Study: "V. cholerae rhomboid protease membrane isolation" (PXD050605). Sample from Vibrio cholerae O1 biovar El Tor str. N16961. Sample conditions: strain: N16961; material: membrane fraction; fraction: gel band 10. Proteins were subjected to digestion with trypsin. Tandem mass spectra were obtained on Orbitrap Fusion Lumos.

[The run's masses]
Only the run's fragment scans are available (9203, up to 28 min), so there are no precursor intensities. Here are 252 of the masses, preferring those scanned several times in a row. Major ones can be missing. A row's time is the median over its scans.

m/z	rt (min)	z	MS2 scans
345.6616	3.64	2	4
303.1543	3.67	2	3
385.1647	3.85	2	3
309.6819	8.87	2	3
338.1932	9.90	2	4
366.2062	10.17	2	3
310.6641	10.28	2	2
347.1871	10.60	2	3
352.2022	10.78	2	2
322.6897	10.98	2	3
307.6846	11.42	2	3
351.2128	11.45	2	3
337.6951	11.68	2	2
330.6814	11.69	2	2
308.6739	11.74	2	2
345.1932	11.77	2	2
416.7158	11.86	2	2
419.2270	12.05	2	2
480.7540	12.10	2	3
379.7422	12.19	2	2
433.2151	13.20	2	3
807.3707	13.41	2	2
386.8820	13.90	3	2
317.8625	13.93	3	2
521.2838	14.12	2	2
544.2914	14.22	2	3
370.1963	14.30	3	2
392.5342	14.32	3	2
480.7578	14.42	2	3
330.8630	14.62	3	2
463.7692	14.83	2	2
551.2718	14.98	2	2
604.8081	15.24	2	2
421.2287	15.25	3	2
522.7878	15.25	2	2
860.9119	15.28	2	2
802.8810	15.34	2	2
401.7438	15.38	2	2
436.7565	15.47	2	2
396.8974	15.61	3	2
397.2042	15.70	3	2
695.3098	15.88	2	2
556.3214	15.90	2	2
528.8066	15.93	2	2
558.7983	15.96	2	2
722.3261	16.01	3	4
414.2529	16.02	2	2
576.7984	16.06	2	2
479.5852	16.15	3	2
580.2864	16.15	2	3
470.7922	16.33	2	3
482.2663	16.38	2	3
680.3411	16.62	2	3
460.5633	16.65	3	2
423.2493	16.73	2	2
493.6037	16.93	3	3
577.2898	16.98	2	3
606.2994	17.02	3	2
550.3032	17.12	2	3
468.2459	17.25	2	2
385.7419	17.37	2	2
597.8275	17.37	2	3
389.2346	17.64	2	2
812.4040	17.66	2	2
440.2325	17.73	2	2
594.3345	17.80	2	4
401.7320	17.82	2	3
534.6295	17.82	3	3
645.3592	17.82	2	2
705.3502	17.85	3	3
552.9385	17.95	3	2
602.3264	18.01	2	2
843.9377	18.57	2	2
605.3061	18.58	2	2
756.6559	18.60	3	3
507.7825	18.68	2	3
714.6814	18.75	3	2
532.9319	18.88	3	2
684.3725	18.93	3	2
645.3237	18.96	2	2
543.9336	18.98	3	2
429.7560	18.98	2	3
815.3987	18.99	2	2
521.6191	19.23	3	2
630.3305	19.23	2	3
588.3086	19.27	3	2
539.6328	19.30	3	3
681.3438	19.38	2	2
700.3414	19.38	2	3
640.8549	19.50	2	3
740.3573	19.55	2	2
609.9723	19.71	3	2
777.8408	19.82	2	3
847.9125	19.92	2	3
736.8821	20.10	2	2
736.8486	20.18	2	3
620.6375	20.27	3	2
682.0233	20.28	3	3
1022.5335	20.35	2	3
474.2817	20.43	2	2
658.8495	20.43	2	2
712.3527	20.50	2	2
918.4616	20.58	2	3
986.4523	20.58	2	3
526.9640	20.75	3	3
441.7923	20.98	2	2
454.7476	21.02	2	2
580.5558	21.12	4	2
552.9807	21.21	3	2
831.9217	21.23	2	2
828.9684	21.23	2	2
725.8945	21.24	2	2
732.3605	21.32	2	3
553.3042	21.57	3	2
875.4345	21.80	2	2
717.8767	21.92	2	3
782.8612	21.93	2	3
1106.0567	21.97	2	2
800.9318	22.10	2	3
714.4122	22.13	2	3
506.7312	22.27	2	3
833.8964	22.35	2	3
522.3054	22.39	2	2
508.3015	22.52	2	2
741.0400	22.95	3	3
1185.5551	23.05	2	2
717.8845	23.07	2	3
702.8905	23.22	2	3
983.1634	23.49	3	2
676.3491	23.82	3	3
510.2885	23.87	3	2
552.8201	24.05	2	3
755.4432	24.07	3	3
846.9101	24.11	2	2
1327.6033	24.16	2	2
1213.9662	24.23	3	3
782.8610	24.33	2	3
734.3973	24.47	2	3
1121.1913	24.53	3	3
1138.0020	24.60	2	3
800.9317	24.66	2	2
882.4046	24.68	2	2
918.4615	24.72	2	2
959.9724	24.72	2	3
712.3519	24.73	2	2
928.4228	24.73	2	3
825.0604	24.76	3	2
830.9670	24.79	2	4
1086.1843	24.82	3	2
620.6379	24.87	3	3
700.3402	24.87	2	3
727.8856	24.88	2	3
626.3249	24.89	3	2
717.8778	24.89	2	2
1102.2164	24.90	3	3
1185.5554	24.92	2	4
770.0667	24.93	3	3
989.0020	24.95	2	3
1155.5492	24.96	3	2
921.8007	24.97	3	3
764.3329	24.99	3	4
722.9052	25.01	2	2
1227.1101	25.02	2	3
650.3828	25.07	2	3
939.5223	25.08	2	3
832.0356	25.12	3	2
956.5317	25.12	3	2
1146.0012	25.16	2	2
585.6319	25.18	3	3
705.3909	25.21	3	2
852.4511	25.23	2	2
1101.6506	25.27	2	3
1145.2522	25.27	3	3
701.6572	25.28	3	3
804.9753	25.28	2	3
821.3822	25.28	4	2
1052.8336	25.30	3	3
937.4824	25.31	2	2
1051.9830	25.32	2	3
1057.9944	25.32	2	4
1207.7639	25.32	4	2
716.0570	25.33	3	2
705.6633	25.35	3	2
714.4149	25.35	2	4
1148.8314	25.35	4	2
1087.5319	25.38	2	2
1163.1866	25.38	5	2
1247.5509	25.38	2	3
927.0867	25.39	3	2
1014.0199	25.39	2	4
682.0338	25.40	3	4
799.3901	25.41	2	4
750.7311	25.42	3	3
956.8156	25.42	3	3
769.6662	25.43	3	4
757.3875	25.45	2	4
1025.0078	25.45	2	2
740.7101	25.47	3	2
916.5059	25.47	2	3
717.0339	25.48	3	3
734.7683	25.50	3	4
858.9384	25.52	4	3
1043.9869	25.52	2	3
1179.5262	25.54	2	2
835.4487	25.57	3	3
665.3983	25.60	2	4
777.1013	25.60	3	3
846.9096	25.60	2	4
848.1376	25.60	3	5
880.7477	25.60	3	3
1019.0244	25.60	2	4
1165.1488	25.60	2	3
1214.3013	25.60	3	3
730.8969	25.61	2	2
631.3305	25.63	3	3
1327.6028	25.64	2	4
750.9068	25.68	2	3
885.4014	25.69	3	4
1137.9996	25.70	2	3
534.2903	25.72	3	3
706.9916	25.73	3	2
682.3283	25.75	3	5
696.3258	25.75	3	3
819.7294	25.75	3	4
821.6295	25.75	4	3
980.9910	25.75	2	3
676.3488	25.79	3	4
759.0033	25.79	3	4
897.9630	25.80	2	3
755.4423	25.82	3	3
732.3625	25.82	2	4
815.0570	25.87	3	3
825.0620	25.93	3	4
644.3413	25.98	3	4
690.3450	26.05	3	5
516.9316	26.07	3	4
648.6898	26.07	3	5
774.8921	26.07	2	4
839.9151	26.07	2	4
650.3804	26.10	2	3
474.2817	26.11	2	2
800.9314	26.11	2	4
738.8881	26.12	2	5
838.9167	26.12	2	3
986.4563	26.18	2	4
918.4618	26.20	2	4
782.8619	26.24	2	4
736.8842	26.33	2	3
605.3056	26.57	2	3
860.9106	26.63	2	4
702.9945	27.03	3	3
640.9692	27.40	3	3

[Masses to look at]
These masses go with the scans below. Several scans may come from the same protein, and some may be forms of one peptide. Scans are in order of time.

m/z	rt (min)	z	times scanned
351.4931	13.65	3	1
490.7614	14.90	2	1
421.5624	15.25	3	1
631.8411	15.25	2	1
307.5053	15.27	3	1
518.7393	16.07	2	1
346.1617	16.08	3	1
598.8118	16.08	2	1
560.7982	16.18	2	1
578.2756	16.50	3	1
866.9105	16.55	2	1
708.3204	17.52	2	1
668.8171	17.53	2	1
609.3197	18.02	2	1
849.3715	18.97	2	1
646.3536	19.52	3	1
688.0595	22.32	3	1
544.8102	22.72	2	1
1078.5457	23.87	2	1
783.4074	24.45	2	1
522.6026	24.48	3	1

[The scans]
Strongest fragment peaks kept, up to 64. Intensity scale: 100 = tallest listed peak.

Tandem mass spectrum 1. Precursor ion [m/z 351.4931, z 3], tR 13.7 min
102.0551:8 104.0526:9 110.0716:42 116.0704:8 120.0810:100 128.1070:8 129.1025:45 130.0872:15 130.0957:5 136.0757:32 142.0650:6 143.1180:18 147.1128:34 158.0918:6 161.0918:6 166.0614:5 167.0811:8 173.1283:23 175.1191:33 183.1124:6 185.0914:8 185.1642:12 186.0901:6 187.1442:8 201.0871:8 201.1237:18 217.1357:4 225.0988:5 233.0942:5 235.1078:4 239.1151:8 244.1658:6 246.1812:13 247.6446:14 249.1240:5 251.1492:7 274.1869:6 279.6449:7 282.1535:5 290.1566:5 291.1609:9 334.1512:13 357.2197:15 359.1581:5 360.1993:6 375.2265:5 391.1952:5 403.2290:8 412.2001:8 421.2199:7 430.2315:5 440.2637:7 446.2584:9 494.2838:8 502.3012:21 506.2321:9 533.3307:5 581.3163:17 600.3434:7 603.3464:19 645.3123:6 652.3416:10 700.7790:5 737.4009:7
Fragment ions: 120.08: F immonium; 110.07: H immonium; 175.12: y1+; 581.32: y5-CH4SO+; 247.64: y4-CH4SO++; 104.05: M immonium; 494.28: y4-CH4SO+; 102.06: E immonium; 421.22: y3+; 279.64: y4++; 274.19: y2+; 645.31: y5+; 158.09: y1-NH3+; 249.12: a2+
Top hit: FEMSHM(+15.99)VR
Estimated probability: 99%
Protein: Elongation factor 4 (lepA, Q9KPB0)

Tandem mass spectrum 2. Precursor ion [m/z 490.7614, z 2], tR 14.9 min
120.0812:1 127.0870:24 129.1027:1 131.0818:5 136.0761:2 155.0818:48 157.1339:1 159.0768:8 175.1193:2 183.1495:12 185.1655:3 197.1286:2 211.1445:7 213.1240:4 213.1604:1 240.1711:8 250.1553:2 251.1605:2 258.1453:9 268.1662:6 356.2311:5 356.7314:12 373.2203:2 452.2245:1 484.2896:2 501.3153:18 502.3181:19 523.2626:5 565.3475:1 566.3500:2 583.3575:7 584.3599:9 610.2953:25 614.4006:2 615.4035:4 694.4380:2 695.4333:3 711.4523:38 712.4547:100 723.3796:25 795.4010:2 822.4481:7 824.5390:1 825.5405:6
Fragment ions: 610.30: y5+; 723.38: y6+; 258.15: b3+; 159.08: b2+; 822.45: y7+; 131.08: a2+; 523.26: y4+; 175.12: y1+; 136.08: Y immonium; 452.22: y3+
Top hit: SAVLSANYR
Estimated probability: 99%
Protein: Iron(III) compound receptor (VC_0200, Q9KVE6)
Apparently also in the isolation window: GPIPLPTRK, 2+, precursor 489.81. Ions: 155.08: b2+; 268.17: b3+; 501.32: y4+; 614.40: y5+; 711.45: y6+; 824.54: y7+

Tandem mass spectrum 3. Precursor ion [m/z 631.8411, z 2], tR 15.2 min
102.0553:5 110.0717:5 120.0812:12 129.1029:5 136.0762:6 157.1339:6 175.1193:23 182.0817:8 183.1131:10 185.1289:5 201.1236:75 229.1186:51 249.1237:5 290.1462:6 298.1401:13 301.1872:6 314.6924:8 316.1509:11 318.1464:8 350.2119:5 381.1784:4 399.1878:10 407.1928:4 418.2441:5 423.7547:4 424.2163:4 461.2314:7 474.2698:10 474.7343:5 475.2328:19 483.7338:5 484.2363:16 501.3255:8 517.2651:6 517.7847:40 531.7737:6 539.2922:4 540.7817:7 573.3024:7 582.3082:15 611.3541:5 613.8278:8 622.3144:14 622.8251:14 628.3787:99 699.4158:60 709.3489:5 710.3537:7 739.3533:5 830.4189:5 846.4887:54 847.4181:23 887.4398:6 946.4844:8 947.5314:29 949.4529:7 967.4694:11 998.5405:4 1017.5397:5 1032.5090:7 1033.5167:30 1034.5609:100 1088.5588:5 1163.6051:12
Fragment ions: 1034.56: y9+; 628.38: y5+; 201.12: a2+; 699.42: y6+; 846.49: y7+; 229.12: b2+; 517.78: y9++; 947.53: y8+; 175.12: y1+; 582.31: y10++; 298.14: b3-H2O+; 120.08: F immonium; 1163.61: y10+; 316.15: b3+; 474.27: y8++; 399.19: b4-H2O+; 314.69: y5++; 573.30: y10-H2O++; 290.15: y2+; 350.21: y6++; 418.24: y3+; 249.12: int TF; 102.06: E immonium; 1088.56: b10+; 611.35: y5-NH3+; 1017.54: y9-NH3+; 407.19: int STFA
Top hit: VESTFAPIKDR
Estimated probability: 99%
Protein: Methyl-accepting chemotaxis protein (VC_A0031, Q9KND4)

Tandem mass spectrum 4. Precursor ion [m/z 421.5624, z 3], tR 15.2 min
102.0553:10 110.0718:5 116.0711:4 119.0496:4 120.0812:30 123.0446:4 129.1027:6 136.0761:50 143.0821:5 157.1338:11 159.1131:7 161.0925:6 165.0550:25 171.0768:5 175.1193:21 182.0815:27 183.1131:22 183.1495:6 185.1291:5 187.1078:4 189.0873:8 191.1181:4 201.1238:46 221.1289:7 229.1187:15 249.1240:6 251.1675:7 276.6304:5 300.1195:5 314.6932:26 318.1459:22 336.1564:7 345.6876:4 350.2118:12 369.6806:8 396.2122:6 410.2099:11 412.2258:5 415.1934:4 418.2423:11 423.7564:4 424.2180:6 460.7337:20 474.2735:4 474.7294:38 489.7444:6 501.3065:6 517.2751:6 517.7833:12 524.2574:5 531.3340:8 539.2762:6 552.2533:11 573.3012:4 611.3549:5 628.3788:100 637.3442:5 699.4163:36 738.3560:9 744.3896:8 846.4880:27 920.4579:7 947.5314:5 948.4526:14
The same neutral mass as scan 3, at another charge and at about the same time. Shared peaks include scan 3's y5+, y5++, y6+, y6++, y7+, y8+, y8++ and y9++.
Fragment ions: 628.38: y5+; 201.12: a2+; 699.42: y6+; 120.08: F immonium; 846.49: y7+; 314.69: y5++; 318.15: int STF-H2O; 175.12: y1+; 229.12: b2+; 517.78: y9++; 350.21: y6++; 418.24: y3+; 102.06: E immonium; 189.09: int ST; 221.13: int TF-CO; 336.16: int STF; 249.12: int TF; 161.09: int ST-CO; 171.08: int ST-H2O; 611.35: y5-NH3+; 947.53: y8+; 573.30: y10-H2O++; 474.27: y8++
Top hit: VESTFAPIKDR
Estimated probability: 99%
Protein: Methyl-accepting chemotaxis protein (VC_A0031, Q9KND4)

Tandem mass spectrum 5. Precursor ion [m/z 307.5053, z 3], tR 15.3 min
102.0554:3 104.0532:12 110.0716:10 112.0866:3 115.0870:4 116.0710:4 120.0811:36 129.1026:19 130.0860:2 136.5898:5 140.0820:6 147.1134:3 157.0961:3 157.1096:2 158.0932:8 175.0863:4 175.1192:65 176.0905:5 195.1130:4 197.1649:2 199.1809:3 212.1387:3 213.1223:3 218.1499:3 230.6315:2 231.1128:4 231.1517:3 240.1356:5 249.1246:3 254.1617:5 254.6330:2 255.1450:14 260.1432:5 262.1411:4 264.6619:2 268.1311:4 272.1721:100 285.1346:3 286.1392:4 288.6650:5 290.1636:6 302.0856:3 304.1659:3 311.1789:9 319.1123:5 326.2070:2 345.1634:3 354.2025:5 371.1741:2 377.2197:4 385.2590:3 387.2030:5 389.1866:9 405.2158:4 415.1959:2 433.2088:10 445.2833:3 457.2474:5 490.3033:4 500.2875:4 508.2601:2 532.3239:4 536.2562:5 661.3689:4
Fragment ions: 272.17: y2+; 175.12: y1+; 120.08: F immonium; 255.15: y2-NH3+; 104.05: M immonium; 389.19: b3+; 158.09: y1-NH3+; 136.59: y2++; 536.26: b4+; 387.20: int KEF-H2O; 254.16: y2-H2O+; 260.14: b2+; 532.32: y4+; 661.37: y5+; 405.22: int KEF; 112.09: R-NH3 immonium; 385.26: y3+; 102.06: E immonium; 371.17: b3-H2O+; 157.11: y1-H2O+; 508.26: a4+
Top hit: MKEFIPR
Estimated probability: 98%
Protein: Elongation factor 4 (lepA, Q9KPB0)

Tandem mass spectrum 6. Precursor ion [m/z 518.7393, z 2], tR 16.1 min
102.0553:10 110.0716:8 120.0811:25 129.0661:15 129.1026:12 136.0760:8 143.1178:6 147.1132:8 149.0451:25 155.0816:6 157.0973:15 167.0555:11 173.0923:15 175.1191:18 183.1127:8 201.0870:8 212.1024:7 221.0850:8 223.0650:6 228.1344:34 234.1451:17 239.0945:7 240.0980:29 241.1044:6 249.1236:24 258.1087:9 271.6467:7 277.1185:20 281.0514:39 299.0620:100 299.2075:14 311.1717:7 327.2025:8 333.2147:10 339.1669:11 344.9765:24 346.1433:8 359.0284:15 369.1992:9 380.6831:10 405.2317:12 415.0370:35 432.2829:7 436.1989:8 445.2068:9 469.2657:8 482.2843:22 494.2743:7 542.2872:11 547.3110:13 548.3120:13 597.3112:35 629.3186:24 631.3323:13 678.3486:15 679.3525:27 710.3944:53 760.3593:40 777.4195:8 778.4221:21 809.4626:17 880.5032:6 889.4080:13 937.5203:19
Compared with scan 1, this peptide measures about 15.99 Da lighter. Recurring here: that scan's y1+. Shifted by that mass, divided by the ion's charge: that scan's y3+ to 405.23, y4++ to 271.65, y5+ to 629.32.
Fragment ions: 760.36: y6+; 120.08: F immonium; 249.12: a2+; 629.32: y5+; 277.12: b2+; 175.12: y1+; 889.41: y7+; 405.23: y3+; 542.29: y4+; 380.68: y6++; 102.06: E immonium; 445.21: y7++; 436.20: y7-H2O++; 110.07: H immonium; 271.65: y4++
Top hit: FEMSHMVR
Estimated probability: 99%
Protein: Elongation factor 4 (lepA, Q9KPB0)
Apparently also in the isolation window: VGAVIDLGHR, 2+, precursor 518.80. Ions: 157.10: b2+; 228.13: b3+; 327.20: b4+; 369.20: y3+; 482.28: y4+; 597.31: y5+; 710.39: y6+; 809.46: y7+; 880.50: y8+; 937.52: y9+

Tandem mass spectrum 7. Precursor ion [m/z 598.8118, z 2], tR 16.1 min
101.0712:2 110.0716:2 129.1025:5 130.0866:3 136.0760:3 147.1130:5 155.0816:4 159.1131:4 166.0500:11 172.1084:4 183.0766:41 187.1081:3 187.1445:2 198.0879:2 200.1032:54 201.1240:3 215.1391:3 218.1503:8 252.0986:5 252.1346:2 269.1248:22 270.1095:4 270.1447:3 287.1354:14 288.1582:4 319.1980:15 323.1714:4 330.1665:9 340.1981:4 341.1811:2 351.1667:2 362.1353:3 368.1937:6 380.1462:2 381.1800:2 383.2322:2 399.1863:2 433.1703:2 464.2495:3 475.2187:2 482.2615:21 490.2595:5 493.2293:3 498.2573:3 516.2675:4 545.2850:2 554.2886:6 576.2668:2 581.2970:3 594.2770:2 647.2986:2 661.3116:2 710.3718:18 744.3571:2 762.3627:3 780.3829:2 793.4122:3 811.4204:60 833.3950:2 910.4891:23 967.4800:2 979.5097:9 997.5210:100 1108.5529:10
Fragment ions: 997.52: y9+; 811.42: y7+; 200.10: b2+; 183.08: b2-NH3+; 910.49: y8+; 269.12: b3-H2O+; 482.26: y4+; 710.37: y6+; 319.20: y3+; 287.14: b3+; 1108.55: y10-NH3+; 330.17: int TLD; 979.51: y9-H2O+; 218.15: y2+; 554.29: y10-H2O++; 368.19: b4-H2O+; 147.11: y1+; 129.10: y1-H2O+; 490.26: y9-H2O++; 159.11: int SV-CO; 270.11: b3-NH3+; 172.11: a2+; 288.16: int SVT; 793.41: y7-H2O+; 136.08: Y immonium; 201.12: y2-NH3+; 464.25: y4-H2O+; 187.11: int SV; 270.14: int SVT-H2O; 493.23: int TLDY; 215.14: int TL; 362.14: int DYT-H2O; 130.09: y1-NH3+; 187.14: int TL-CO; 380.15: int DYT; 101.07: Q immonium
Top hit: AQSVTLDYTAK
Estimated probability: 99%
Protein: Elongation factor 4 (lepA, Q9KPB0)

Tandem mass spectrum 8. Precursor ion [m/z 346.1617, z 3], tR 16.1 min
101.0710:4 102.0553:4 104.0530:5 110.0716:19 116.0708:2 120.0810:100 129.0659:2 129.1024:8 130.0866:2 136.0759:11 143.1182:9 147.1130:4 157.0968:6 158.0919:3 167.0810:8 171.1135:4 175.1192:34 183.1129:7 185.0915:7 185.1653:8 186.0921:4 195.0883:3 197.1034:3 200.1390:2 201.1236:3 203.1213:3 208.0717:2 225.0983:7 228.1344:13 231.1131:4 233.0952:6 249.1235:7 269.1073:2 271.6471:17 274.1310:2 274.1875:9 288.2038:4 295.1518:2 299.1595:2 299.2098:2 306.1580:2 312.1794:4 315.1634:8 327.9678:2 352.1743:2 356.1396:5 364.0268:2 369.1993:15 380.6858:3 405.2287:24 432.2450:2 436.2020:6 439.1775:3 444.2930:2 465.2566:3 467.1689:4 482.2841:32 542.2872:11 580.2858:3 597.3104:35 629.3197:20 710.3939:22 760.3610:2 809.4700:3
Same neutral mass as scan 6, at another charge and at about the same time. Shared peaks include that scan's y1+, y3+, y4+, y4++, y5+, y6+ and y6++.
Fragment ions: 120.08: F immonium; 175.12: y1+; 405.23: y3+; 629.32: y5+; 110.07: H immonium; 271.65: y4++; 542.29: y4+; 274.19: y2+; 315.16: y5++; 249.12: a2+; 225.10: int SH; 436.20: y7-H2O++; 104.05: M immonium; 356.14: int MSH; 102.06: E immonium; 158.09: y1-NH3+; 197.10: int SH-CO; 380.69: y6++; 760.36: y6+; 306.16: y5-H2O++; 269.11: int HM
Top hit: FEMSHMVR
Estimated probability: 99%
Protein: Elongation factor 4 (lepA, Q9KPB0)
Apparently also in the isolation window: VGAVIDLGHR, 3+, precursor 346.20. Ions: 157.10: b2+; 228.13: b3+; 312.18: y2+; 369.20: y3+; 482.28: y4+; 597.31: y5+; 710.39: y6+

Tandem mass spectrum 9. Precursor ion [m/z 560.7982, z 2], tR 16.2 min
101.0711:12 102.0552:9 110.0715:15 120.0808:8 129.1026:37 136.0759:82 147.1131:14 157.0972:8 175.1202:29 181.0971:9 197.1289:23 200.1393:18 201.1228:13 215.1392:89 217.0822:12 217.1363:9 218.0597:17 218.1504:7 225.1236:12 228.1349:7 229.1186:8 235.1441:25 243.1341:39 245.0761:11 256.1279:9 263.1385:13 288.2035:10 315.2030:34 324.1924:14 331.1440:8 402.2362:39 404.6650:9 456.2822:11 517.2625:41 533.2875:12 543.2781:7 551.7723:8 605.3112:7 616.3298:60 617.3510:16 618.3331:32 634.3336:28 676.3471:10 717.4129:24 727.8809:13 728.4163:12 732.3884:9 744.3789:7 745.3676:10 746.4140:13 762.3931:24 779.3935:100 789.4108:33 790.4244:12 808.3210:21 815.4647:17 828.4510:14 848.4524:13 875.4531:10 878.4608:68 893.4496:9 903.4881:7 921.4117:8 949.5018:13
Fragment ions: 779.39: y7+; 215.14: a2+; 136.08: Y immonium; 878.46: y8+; 616.33: y6+; 517.26: y5+; 402.24: y4+; 243.13: b2+; 129.10: y1-H2O+; 315.20: y3+; 235.14: int VY-CO; 200.14: y2-H2O+; 324.19: b3-H2O+; 147.11: y1+; 201.12: y2-NH3+; 263.14: int VY; 225.12: b2-H2O+; 102.06: a1+; 256.13: int SPA; 218.15: y2+
Top hit: EIVYVDSPAK
Estimated probability: 99%
Protein: Elongation factor 4 (lepA, Q9KPB0)
Apparently also in the isolation window: THHSTDEIQTMINR, 3+, precursor 561.60. Ions: 175.12: y1+; 533.29: y4+; 634.33: y5+; 762.39: y6+; 808.32: b7+; 921.41: b8+

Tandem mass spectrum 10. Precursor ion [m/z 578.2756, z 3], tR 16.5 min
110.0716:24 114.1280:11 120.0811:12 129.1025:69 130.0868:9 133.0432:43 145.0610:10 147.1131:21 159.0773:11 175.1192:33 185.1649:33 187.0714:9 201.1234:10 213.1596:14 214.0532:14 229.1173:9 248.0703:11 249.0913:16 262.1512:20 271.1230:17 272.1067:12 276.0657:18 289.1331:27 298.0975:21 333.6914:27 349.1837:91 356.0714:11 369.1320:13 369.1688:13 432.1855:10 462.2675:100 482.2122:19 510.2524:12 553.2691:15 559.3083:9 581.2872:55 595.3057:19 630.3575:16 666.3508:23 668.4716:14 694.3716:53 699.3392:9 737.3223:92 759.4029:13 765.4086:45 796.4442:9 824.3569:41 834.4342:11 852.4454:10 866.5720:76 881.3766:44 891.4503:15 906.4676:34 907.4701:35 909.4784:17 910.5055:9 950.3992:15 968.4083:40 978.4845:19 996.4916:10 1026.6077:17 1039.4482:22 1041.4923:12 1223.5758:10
Fragment ions: 462.27: y4+; 737.32: y6+; 349.18: y3+; 581.29: b5+; 694.37: b6+; 765.41: b7+; 881.38: y8+; 133.04: C(cam) immonium; 824.36: y7+; 968.41: y9+; 175.12: y1+; 185.16: a2+; 110.07: H immonium; 1039.45: y10+; 298.10: int C(+57.02)H; 262.15: y2+; 978.48: b10-H2O+; 276.07: int C(+57.02)D; 891.45: b9-H2O+; 950.40: y9-H2O+; 213.16: b2+; 369.13: int C(+57.02)HA; 369.17: y6++; 510.25: b4+; 159.08: int AS; 248.07: int SC(+57.02); 834.43: b8-H2O+; 201.12: int LS; 145.06: int SG; 996.49: b10+; 852.45: b8+; 432.19: y8-H2O++; 1223.58: y12+; 229.12: int DL
Top hit: VLC(+57.02)HALASGSC(+57.02)DLSSR
Estimated probability: 99%
Protein: Methyl-accepting chemotaxis protein (VC_A0031, Q9KND4)
Apparently also in the isolation window: KC(+57.02)PTPVLLVK, 2+, precursor 577.85. Ions: 147.11: y1+; 289.13: b2+; 668.47: y6+; 796.44: b7+; 866.57: y8+; 1026.61: y9+

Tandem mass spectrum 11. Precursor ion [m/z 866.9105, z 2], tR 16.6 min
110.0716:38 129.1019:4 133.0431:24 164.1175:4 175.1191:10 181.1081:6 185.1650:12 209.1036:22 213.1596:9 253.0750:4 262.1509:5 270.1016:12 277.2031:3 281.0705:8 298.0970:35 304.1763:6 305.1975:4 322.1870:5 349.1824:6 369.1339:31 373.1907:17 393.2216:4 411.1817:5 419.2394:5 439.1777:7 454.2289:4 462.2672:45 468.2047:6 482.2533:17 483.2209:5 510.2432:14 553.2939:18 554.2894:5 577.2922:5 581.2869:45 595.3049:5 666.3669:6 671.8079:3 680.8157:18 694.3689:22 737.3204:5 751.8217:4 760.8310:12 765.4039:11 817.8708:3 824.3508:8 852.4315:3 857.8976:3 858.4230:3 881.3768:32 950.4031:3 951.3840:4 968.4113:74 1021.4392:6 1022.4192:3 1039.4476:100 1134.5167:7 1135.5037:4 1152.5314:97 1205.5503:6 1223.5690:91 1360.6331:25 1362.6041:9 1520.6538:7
The same neutral mass as scan 10, at another charge and at about the same time. The peaks in common include that scan's y3+, y4+, y6+, y7+, y8+, y9+, y10+ and y12+.
Fragment ions: 1039.45: y10+; 1152.53: y11+; 1223.57: y12+; 968.41: y9+; 462.27: y4+; 581.29: b5+; 110.07: H immonium; 298.10: int C(+57.02)H; 881.38: y8+; 369.13: int C(+57.02)HA; 1360.63: y13+; 133.04: C(cam) immonium; 209.10: int HA; 694.37: b6+; 553.29: a5+; 680.82: y13++; 373.19: b3+; 482.25: a4+; 510.24: b4+; 270.10: int C(+57.02)H-CO; 760.83: y14++; 185.17: a2+; 765.40: b7+; 175.12: y1+; 213.16: b2+; 824.35: y7+; 1520.65: y14+; 1134.52: y11-H2O+; 349.18: y3+; 1021.44: y10-H2O+; 181.11: int HA-CO; 1205.55: y12-H2O+; 577.29: y5+; 737.32: y6+; 411.18: int LC(+57.02)H; 262.15: y2+; 322.19: int HAL; 951.38: y9-NH3+; 1135.50: y11-NH3+; 751.82: y14-H2O++; 393.22: int HALA; 857.90: precursor-H2O++; 671.81: y13-H2O++; 1022.42: y10-NH3+; 950.40: y9-H2O+; 852.43: b8+
Top hit: VLC(+57.02)HALASGSC(+57.02)DLSSR
Estimated probability: 99%
Protein: Methyl-accepting chemotaxis protein (VC_A0031, Q9KND4)

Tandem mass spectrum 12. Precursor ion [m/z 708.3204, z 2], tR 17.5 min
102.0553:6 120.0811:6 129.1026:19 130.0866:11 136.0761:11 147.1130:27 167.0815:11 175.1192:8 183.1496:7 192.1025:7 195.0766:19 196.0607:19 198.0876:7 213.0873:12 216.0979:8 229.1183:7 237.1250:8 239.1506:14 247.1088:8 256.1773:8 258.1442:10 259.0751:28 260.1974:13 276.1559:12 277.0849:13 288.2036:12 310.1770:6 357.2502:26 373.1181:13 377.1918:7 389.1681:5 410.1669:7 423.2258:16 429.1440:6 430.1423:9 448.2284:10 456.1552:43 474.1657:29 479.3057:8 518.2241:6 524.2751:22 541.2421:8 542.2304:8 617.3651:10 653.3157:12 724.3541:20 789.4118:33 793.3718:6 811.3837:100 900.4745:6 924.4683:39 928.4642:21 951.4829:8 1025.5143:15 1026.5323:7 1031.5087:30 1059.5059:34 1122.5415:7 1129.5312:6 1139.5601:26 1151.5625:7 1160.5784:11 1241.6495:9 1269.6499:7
Fragment ions: 811.38: y7+; 924.47: y8+; 474.17: b4-H2O+; 259.08: b2-H2O+; 147.11: y1+; 1139.56: y10+; 524.28: y4+; 724.35: y6+; 129.10: y1-H2O+; 423.23: y3+; 1025.51: y9+; 373.12: b3-H2O+; 277.08: b2+; 213.09: b2-CH4SO+; 653.32: y5+; 276.16: y2+; 130.09: y1-NH3+; 258.14: y2-H2O+; 216.10: int NT; 1122.54: y10-NH3+; 198.09: int NT-H2O; 793.37: y7-H2O+; 102.06: a1+; 120.08: F immonium; 389.17: int SAET
Top hit: EM(+15.99)NTISAETFEK
Estimated probability: 99%
Protein: Methyl-accepting chemotaxis protein (VC_A0031, Q9KND4)
Apparently also in the isolation window: VRPGFEGGQMPLK, 2+, precursor 708.38. Ions: 256.18: b2+; 260.20: y2+; 357.25: y3+; 928.46: b9+; 1059.51: b10+; 1160.58: y11+; 1269.65: b12+

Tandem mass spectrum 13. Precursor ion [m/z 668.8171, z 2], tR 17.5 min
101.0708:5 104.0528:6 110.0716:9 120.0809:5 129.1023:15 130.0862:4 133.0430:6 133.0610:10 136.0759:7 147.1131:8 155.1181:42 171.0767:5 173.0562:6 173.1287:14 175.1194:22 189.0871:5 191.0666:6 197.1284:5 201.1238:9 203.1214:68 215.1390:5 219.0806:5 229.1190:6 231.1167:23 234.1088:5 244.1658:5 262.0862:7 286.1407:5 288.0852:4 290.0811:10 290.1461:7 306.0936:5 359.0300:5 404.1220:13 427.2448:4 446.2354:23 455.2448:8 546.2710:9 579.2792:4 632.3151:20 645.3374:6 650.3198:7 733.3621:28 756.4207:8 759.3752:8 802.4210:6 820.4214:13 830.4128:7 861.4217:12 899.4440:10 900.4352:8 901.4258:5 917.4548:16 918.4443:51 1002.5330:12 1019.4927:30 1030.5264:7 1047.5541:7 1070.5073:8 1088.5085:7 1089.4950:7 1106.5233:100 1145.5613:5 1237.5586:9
Fragment ions: 1106.52: y10+; 203.12: a2+; 918.44: y8+; 1019.49: y9+; 733.36: y6+; 231.12: b2+; 446.24: y4+; 175.12: y1+; 632.32: y5+; 861.42: y7+; 1237.56: y11+; 900.44: y8-H2O+; 1088.51: y10-H2O+; 290.15: y2+; 1089.50: y10-NH3+; 104.05: M immonium; 219.08: int MS; 189.09: int ST; 171.08: int ST-H2O; 101.07: Q immonium
Top hit: VMSTGQTWGVDR
Estimated probability: 99%
Protein: Elongation factor 4 (lepA, Q9KPB0)

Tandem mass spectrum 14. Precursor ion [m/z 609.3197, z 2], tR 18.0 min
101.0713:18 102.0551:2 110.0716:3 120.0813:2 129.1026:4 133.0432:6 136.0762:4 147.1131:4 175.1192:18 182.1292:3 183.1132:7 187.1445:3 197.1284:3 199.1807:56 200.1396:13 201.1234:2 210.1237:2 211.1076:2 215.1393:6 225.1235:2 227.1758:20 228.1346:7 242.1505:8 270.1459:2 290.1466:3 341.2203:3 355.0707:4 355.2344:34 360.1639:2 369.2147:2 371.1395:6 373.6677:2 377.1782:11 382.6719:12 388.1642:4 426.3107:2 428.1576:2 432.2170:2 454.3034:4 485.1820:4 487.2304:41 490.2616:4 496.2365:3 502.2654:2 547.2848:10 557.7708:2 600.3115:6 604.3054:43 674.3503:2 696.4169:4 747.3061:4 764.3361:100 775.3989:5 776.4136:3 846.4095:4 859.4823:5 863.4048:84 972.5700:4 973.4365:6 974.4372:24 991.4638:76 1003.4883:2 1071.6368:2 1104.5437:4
Fragment ions: 764.34: y7+; 863.40: y8+; 991.46: y9+; 199.18: a2+; 604.31: y6+; 487.23: y9-H2O++; 355.23: b3+; 974.44: y9-NH3+; 227.18: b2+; 175.12: y1+; 101.07: Q immonium; 200.14: int QV-CO; 382.67: y7++; 377.18: y3+; 547.28: y5+; 242.15: int IQ; 228.13: int QV; 183.11: int LS-H2O; 133.04: C(cam) immonium; 600.31: precursor-H2O++; 454.30: b4+; 490.26: y4+; 1104.54: y10+; 388.16: int QVC(+57.02); 747.31: y7-NH3+; 496.24: y9++; 290.15: y2+; 341.22: int IQV; 201.12: int LS; 373.67: y7-H2O++; 426.31: a4+
Top hit: LIQVC(+57.02)GGLSDR
Estimated probability: 99%
Protein: Elongation factor 4 (lepA, Q9KPB0)

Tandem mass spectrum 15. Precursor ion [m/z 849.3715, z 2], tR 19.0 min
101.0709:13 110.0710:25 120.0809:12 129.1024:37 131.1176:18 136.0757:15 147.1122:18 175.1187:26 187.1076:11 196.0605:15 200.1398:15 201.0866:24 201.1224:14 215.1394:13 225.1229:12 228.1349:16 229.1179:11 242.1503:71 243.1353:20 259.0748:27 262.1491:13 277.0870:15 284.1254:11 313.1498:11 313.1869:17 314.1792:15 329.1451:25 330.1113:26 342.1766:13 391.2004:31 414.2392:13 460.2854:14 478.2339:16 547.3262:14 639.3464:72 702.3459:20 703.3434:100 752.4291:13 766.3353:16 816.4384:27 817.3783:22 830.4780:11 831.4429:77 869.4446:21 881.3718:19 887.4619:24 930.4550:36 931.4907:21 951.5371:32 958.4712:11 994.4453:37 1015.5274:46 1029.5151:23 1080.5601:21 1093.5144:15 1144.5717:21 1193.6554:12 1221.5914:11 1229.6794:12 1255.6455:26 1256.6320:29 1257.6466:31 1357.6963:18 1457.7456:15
Fragment ions: 994.45: y8+; 930.46: y8-CH4SO+; 259.07: b2-H2O+; 330.11: b3-H2O+; 175.12: y1+; 1029.52: y9-CH4SO+; 817.38: b7+; 702.35: y6-CH4SO+; 881.37: y7+; 766.34: y6+; 277.09: b2+; 1093.51: y9+; 101.07: Q immonium; 1221.59: y10+; 284.13: b3-CH4SO+
Top hit: EM(+15.99)AEQVLDSM(+15.99)DLER
Estimated probability: 90%
Protein: Elongation factor 4 (lepA, Q9KPB0)
Apparently also in the isolation window: LQAELEGAALPQSPM(+15.99)K, 2+, precursor 849.94. Ions: 147.11: y1+; 242.15: b2+; 313.19: b3+; 391.20: y3+; 478.23: y4+; 703.34: y6+; 887.46: y8+; 1015.53: y10+; 1144.57: y11+; 1257.65: y12+

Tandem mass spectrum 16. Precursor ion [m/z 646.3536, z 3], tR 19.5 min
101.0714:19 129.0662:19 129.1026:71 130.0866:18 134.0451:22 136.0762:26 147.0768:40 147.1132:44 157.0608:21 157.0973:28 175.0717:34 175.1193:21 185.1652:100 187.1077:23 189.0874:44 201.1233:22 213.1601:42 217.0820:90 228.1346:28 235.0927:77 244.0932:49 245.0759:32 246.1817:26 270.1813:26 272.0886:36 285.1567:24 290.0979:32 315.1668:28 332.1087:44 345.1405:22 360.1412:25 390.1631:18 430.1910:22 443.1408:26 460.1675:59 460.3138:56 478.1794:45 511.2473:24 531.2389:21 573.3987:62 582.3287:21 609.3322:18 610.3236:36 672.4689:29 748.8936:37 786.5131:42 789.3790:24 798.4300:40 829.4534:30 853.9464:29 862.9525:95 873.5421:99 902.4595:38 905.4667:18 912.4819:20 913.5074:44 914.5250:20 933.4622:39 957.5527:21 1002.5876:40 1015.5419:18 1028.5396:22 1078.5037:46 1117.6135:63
Fragment ions: 185.17: a2+; 862.95: y15++; 213.16: b2+; 798.43: y14++; 748.89: y13++; 829.45: y7+; 853.95: y15-H2O++; 957.55: y8+; 175.12: y1+; 912.48: y16++; 101.07: Q immonium
Top hit: IVEVTDVSHKVEQQIGR
Estimated probability: 90%
Protein: Methyl-accepting chemotaxis protein (VC_A0031, Q9KND4)

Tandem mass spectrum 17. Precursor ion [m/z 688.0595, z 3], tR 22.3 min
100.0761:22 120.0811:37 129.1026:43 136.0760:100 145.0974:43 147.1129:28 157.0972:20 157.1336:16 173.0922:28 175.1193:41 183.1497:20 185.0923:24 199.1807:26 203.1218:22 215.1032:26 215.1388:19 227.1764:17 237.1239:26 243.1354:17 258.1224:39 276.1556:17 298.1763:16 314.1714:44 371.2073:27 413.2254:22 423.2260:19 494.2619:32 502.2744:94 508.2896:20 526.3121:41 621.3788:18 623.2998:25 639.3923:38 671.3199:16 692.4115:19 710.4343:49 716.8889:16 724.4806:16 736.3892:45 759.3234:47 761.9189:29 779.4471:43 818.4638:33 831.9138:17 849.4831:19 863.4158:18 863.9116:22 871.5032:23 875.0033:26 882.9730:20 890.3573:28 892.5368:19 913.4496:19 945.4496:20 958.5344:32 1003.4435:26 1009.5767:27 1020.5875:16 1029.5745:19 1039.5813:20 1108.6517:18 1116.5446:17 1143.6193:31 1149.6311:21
Fragment ions: 710.43: y6+; 314.17: b3+; 175.12: y1+; 526.31: y4+; 639.39: y5+; 818.46: y15++; 761.92: y14++; 1009.58: y9+; 875.00: y16++; 215.10: b2+; 413.23: y3+; 692.41: y6-H2O+; 621.38: y5-H2O+; 1108.65: y10+
Top hit: VDVLLNGDKVDALAIITHR
Estimated probability: 99%
Protein: Elongation factor 4 (lepA, Q9KPB0)
Apparently also in the isolation window: ATYTQTHM(+15.99)DFIIEAFEK, 3+, precursor 687.66. Ions: 147.11: y1+; 173.09: b2+; 276.16: y2+; 423.23: y3+; 494.26: y4+; 623.30: y5+; 736.39: y6+

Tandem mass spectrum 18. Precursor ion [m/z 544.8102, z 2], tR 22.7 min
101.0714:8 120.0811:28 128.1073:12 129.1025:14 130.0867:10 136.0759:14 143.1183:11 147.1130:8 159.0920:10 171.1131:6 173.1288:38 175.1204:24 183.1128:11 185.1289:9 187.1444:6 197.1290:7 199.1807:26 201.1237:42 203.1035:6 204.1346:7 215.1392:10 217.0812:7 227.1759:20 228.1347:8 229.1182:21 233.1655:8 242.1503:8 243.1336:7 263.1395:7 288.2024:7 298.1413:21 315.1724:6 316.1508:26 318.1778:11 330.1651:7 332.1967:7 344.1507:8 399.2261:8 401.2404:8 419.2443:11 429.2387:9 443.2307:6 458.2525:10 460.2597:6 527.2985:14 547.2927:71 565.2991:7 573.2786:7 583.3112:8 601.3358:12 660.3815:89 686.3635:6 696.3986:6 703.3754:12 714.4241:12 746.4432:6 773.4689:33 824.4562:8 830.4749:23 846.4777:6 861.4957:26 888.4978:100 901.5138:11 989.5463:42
Fragment ions: 888.50: y7+; 660.38: y5+; 547.29: y4+; 201.12: b2+; 989.55: y8+; 173.13: a2+; 773.47: y6+; 316.15: b3+; 199.18: int IL-CO; 175.12: y1+; 229.12: int DI; 298.14: b3-H2O+; 227.18: int IL; 419.24: y3+; 183.11: b2-H2O+; 429.24: b4+; 101.07: Q immonium; 242.15: int LQ; 401.24: a4+; 288.20: y2+; 217.08: int TD; 330.17: int TDI
Top hit: VTDILQMIR
Estimated probability: 99%
Protein: Methyl-accepting chemotaxis protein (VC_A0031, Q9KND4)

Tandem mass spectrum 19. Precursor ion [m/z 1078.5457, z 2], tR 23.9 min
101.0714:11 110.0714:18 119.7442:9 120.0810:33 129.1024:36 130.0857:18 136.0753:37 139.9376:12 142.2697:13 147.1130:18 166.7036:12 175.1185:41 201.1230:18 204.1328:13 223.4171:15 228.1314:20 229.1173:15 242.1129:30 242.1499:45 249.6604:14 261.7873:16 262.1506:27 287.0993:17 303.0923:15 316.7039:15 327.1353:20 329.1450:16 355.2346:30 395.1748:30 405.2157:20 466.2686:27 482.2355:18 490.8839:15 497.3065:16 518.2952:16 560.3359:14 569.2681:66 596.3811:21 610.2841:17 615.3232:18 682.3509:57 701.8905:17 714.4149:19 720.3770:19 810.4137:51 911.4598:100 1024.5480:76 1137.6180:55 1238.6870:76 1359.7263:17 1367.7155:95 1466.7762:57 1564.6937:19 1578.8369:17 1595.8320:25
Fragment ions: 911.46: y8+; 1367.72: y12+; 1238.69: y11+; 1024.55: y9+; 569.27: y5+; 682.35: y6+; 1466.78: y13+; 1137.62: y10+; 810.41: y7+; 242.15: int QL; 175.12: y1+; 136.08: Y immonium; 242.11: b3-H2O+; 262.15: y2+; 482.24: y4+; 201.12: int LS; 329.15: b4-H2O+; 229.12: int VE; 101.07: Q immonium
Top hit: TSASTNQVETLLTQLSGYSR
Estimated probability: 99%
Protein: Methyl-accepting chemotaxis protein (VC_A0031, Q9KND4)

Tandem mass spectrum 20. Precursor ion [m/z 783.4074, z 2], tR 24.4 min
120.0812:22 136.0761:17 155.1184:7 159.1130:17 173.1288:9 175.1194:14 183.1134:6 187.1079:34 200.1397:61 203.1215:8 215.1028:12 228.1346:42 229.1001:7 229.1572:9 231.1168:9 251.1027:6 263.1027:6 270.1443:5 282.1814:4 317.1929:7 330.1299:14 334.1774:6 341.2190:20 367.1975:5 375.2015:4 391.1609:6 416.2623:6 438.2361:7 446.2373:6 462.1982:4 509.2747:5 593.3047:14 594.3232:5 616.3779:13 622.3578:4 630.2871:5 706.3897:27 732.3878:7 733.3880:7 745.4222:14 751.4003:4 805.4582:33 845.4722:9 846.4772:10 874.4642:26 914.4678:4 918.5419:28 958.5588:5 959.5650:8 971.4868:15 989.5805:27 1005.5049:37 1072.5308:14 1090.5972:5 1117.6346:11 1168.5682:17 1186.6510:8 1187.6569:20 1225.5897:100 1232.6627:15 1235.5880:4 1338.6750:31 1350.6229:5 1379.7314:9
Fragment ions: 1225.59: y11+; 200.14: a2+; 228.13: b2+; 1005.50: y9+; 1338.68: y12+; 874.46: y8+; 341.22: b3+; 1168.57: y10+; 136.08: Y immonium; 175.12: y1+; 745.42: y7+; 616.38: y6+; 317.19: y3+; 334.18: int IGY; 416.26: y4+
Top hit: NLIGYMEESLVAAR
Estimated probability: 90%
Protein: Methyl-accepting chemotaxis protein (VC_A0031, Q9KND4)
Apparently also in the isolation window: DVDYTGYELAAGYK, 2+, precursor 782.86. Ions: 215.10: b2+; 330.13: b3+; 367.20: y3+; 438.24: y4+; 509.27: y5+; 622.36: y6+; 751.40: y7+; 914.47: y8+; 971.49: y9+; 1072.53: y10+; 1235.59: y11+; 1350.62: y12+

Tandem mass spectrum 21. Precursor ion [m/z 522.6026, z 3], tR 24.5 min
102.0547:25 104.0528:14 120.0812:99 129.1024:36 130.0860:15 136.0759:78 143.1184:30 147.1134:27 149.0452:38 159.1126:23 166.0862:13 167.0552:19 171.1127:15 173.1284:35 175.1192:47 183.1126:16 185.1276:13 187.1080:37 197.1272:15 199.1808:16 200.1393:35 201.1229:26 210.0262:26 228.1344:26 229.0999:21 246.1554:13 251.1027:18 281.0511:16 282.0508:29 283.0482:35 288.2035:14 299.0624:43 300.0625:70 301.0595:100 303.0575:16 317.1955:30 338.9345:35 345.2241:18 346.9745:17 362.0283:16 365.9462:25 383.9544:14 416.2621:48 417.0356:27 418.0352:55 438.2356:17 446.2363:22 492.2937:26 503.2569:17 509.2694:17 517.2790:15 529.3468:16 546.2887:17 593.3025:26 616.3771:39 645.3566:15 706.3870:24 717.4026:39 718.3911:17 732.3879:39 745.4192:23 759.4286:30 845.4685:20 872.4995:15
Same neutral mass as scan 20, in a different charge state and at about the same time. Recurring here: that scan's b2+, y1+, y3+, y4+, y6+ and y7+.
Fragment ions: 136.08: Y immonium; 416.26: y4+; 175.12: y1+; 616.38: y6+; 200.14: a2+; 317.20: y3+; 228.13: b2+; 102.05: E immonium; 745.42: y7+; 503.26: y9++; 529.35: y5+; 104.05: M immonium; 246.16: y2+
Top hit: NLIGYMEESLVAAR
Estimated probability: 99%
Protein: Methyl-accepting chemotaxis protein (VC_A0031, Q9KND4)

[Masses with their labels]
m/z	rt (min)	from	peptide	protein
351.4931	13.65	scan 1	FEMSHM(+15.99)VR	lepA
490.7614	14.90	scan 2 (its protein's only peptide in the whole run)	SAVLSANYR	Iron(III) compound receptor (Q9KVE6) (rests on one peptide)
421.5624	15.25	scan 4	VESTFAPIKDR	Methyl-accepting chemotaxis protein (Q9KND4)
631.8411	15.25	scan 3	VESTFAPIKDR	Methyl-accepting chemotaxis protein (Q9KND4)
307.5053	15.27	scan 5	MKEFIPR	lepA
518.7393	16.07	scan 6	FEMSHMVR	lepA
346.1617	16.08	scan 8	FEMSHMVR	lepA
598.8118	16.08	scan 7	AQSVTLDYTAK	lepA
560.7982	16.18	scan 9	EIVYVDSPAK	lepA
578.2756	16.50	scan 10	VLC(+57.02)HALASGSC(+57.02)DLSSR	Methyl-accepting chemotaxis protein (Q9KND4)
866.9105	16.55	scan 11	VLC(+57.02)HALASGSC(+57.02)DLSSR	Methyl-accepting chemotaxis protein (Q9KND4)
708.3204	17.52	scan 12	EM(+15.99)NTISAETFEK	Methyl-accepting chemotaxis protein (Q9KND4)
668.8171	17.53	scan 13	VMSTGQTWGVDR	lepA
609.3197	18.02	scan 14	LIQVC(+57.02)GGLSDR	lepA
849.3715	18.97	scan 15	EM(+15.99)AEQVLDSM(+15.99)DLER	lepA
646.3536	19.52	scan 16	IVEVTDVSHKVEQQIGR	Methyl-accepting chemotaxis protein (Q9KND4)
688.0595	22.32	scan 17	VDVLLNGDKVDALAIITHR	lepA
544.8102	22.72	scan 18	VTDILQMIR	Methyl-accepting chemotaxis protein (Q9KND4)
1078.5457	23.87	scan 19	TSASTNQVETLLTQLSGYSR	Methyl-accepting chemotaxis protein (Q9KND4)
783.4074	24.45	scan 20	NLIGYMEESLVAAR	Methyl-accepting chemotaxis protein (Q9KND4)
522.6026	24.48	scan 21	NLIGYMEESLVAAR	Methyl-accepting chemotaxis protein (Q9KND4)

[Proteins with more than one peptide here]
- Scans 1, 5, 6, 7, 8, 9, 13, 14, 15 and 17: 8 peptides of Elongation factor 4 (lepA, Q9KPB0). These scans cover residues 24-48, 56-66, 225-236, 380-389, 475-501 and 515-521 of its 597 residues.
- Scans 3, 4, 10, 11, 12, 16, 18, 19, 20 and 21: 7 peptides of Methyl-accepting chemotaxis protein (VC_A0031, Q9KND4). These scans cover residues 35-46, 201-216, 239-266, 351-359 and 400-433 of its 521 residues.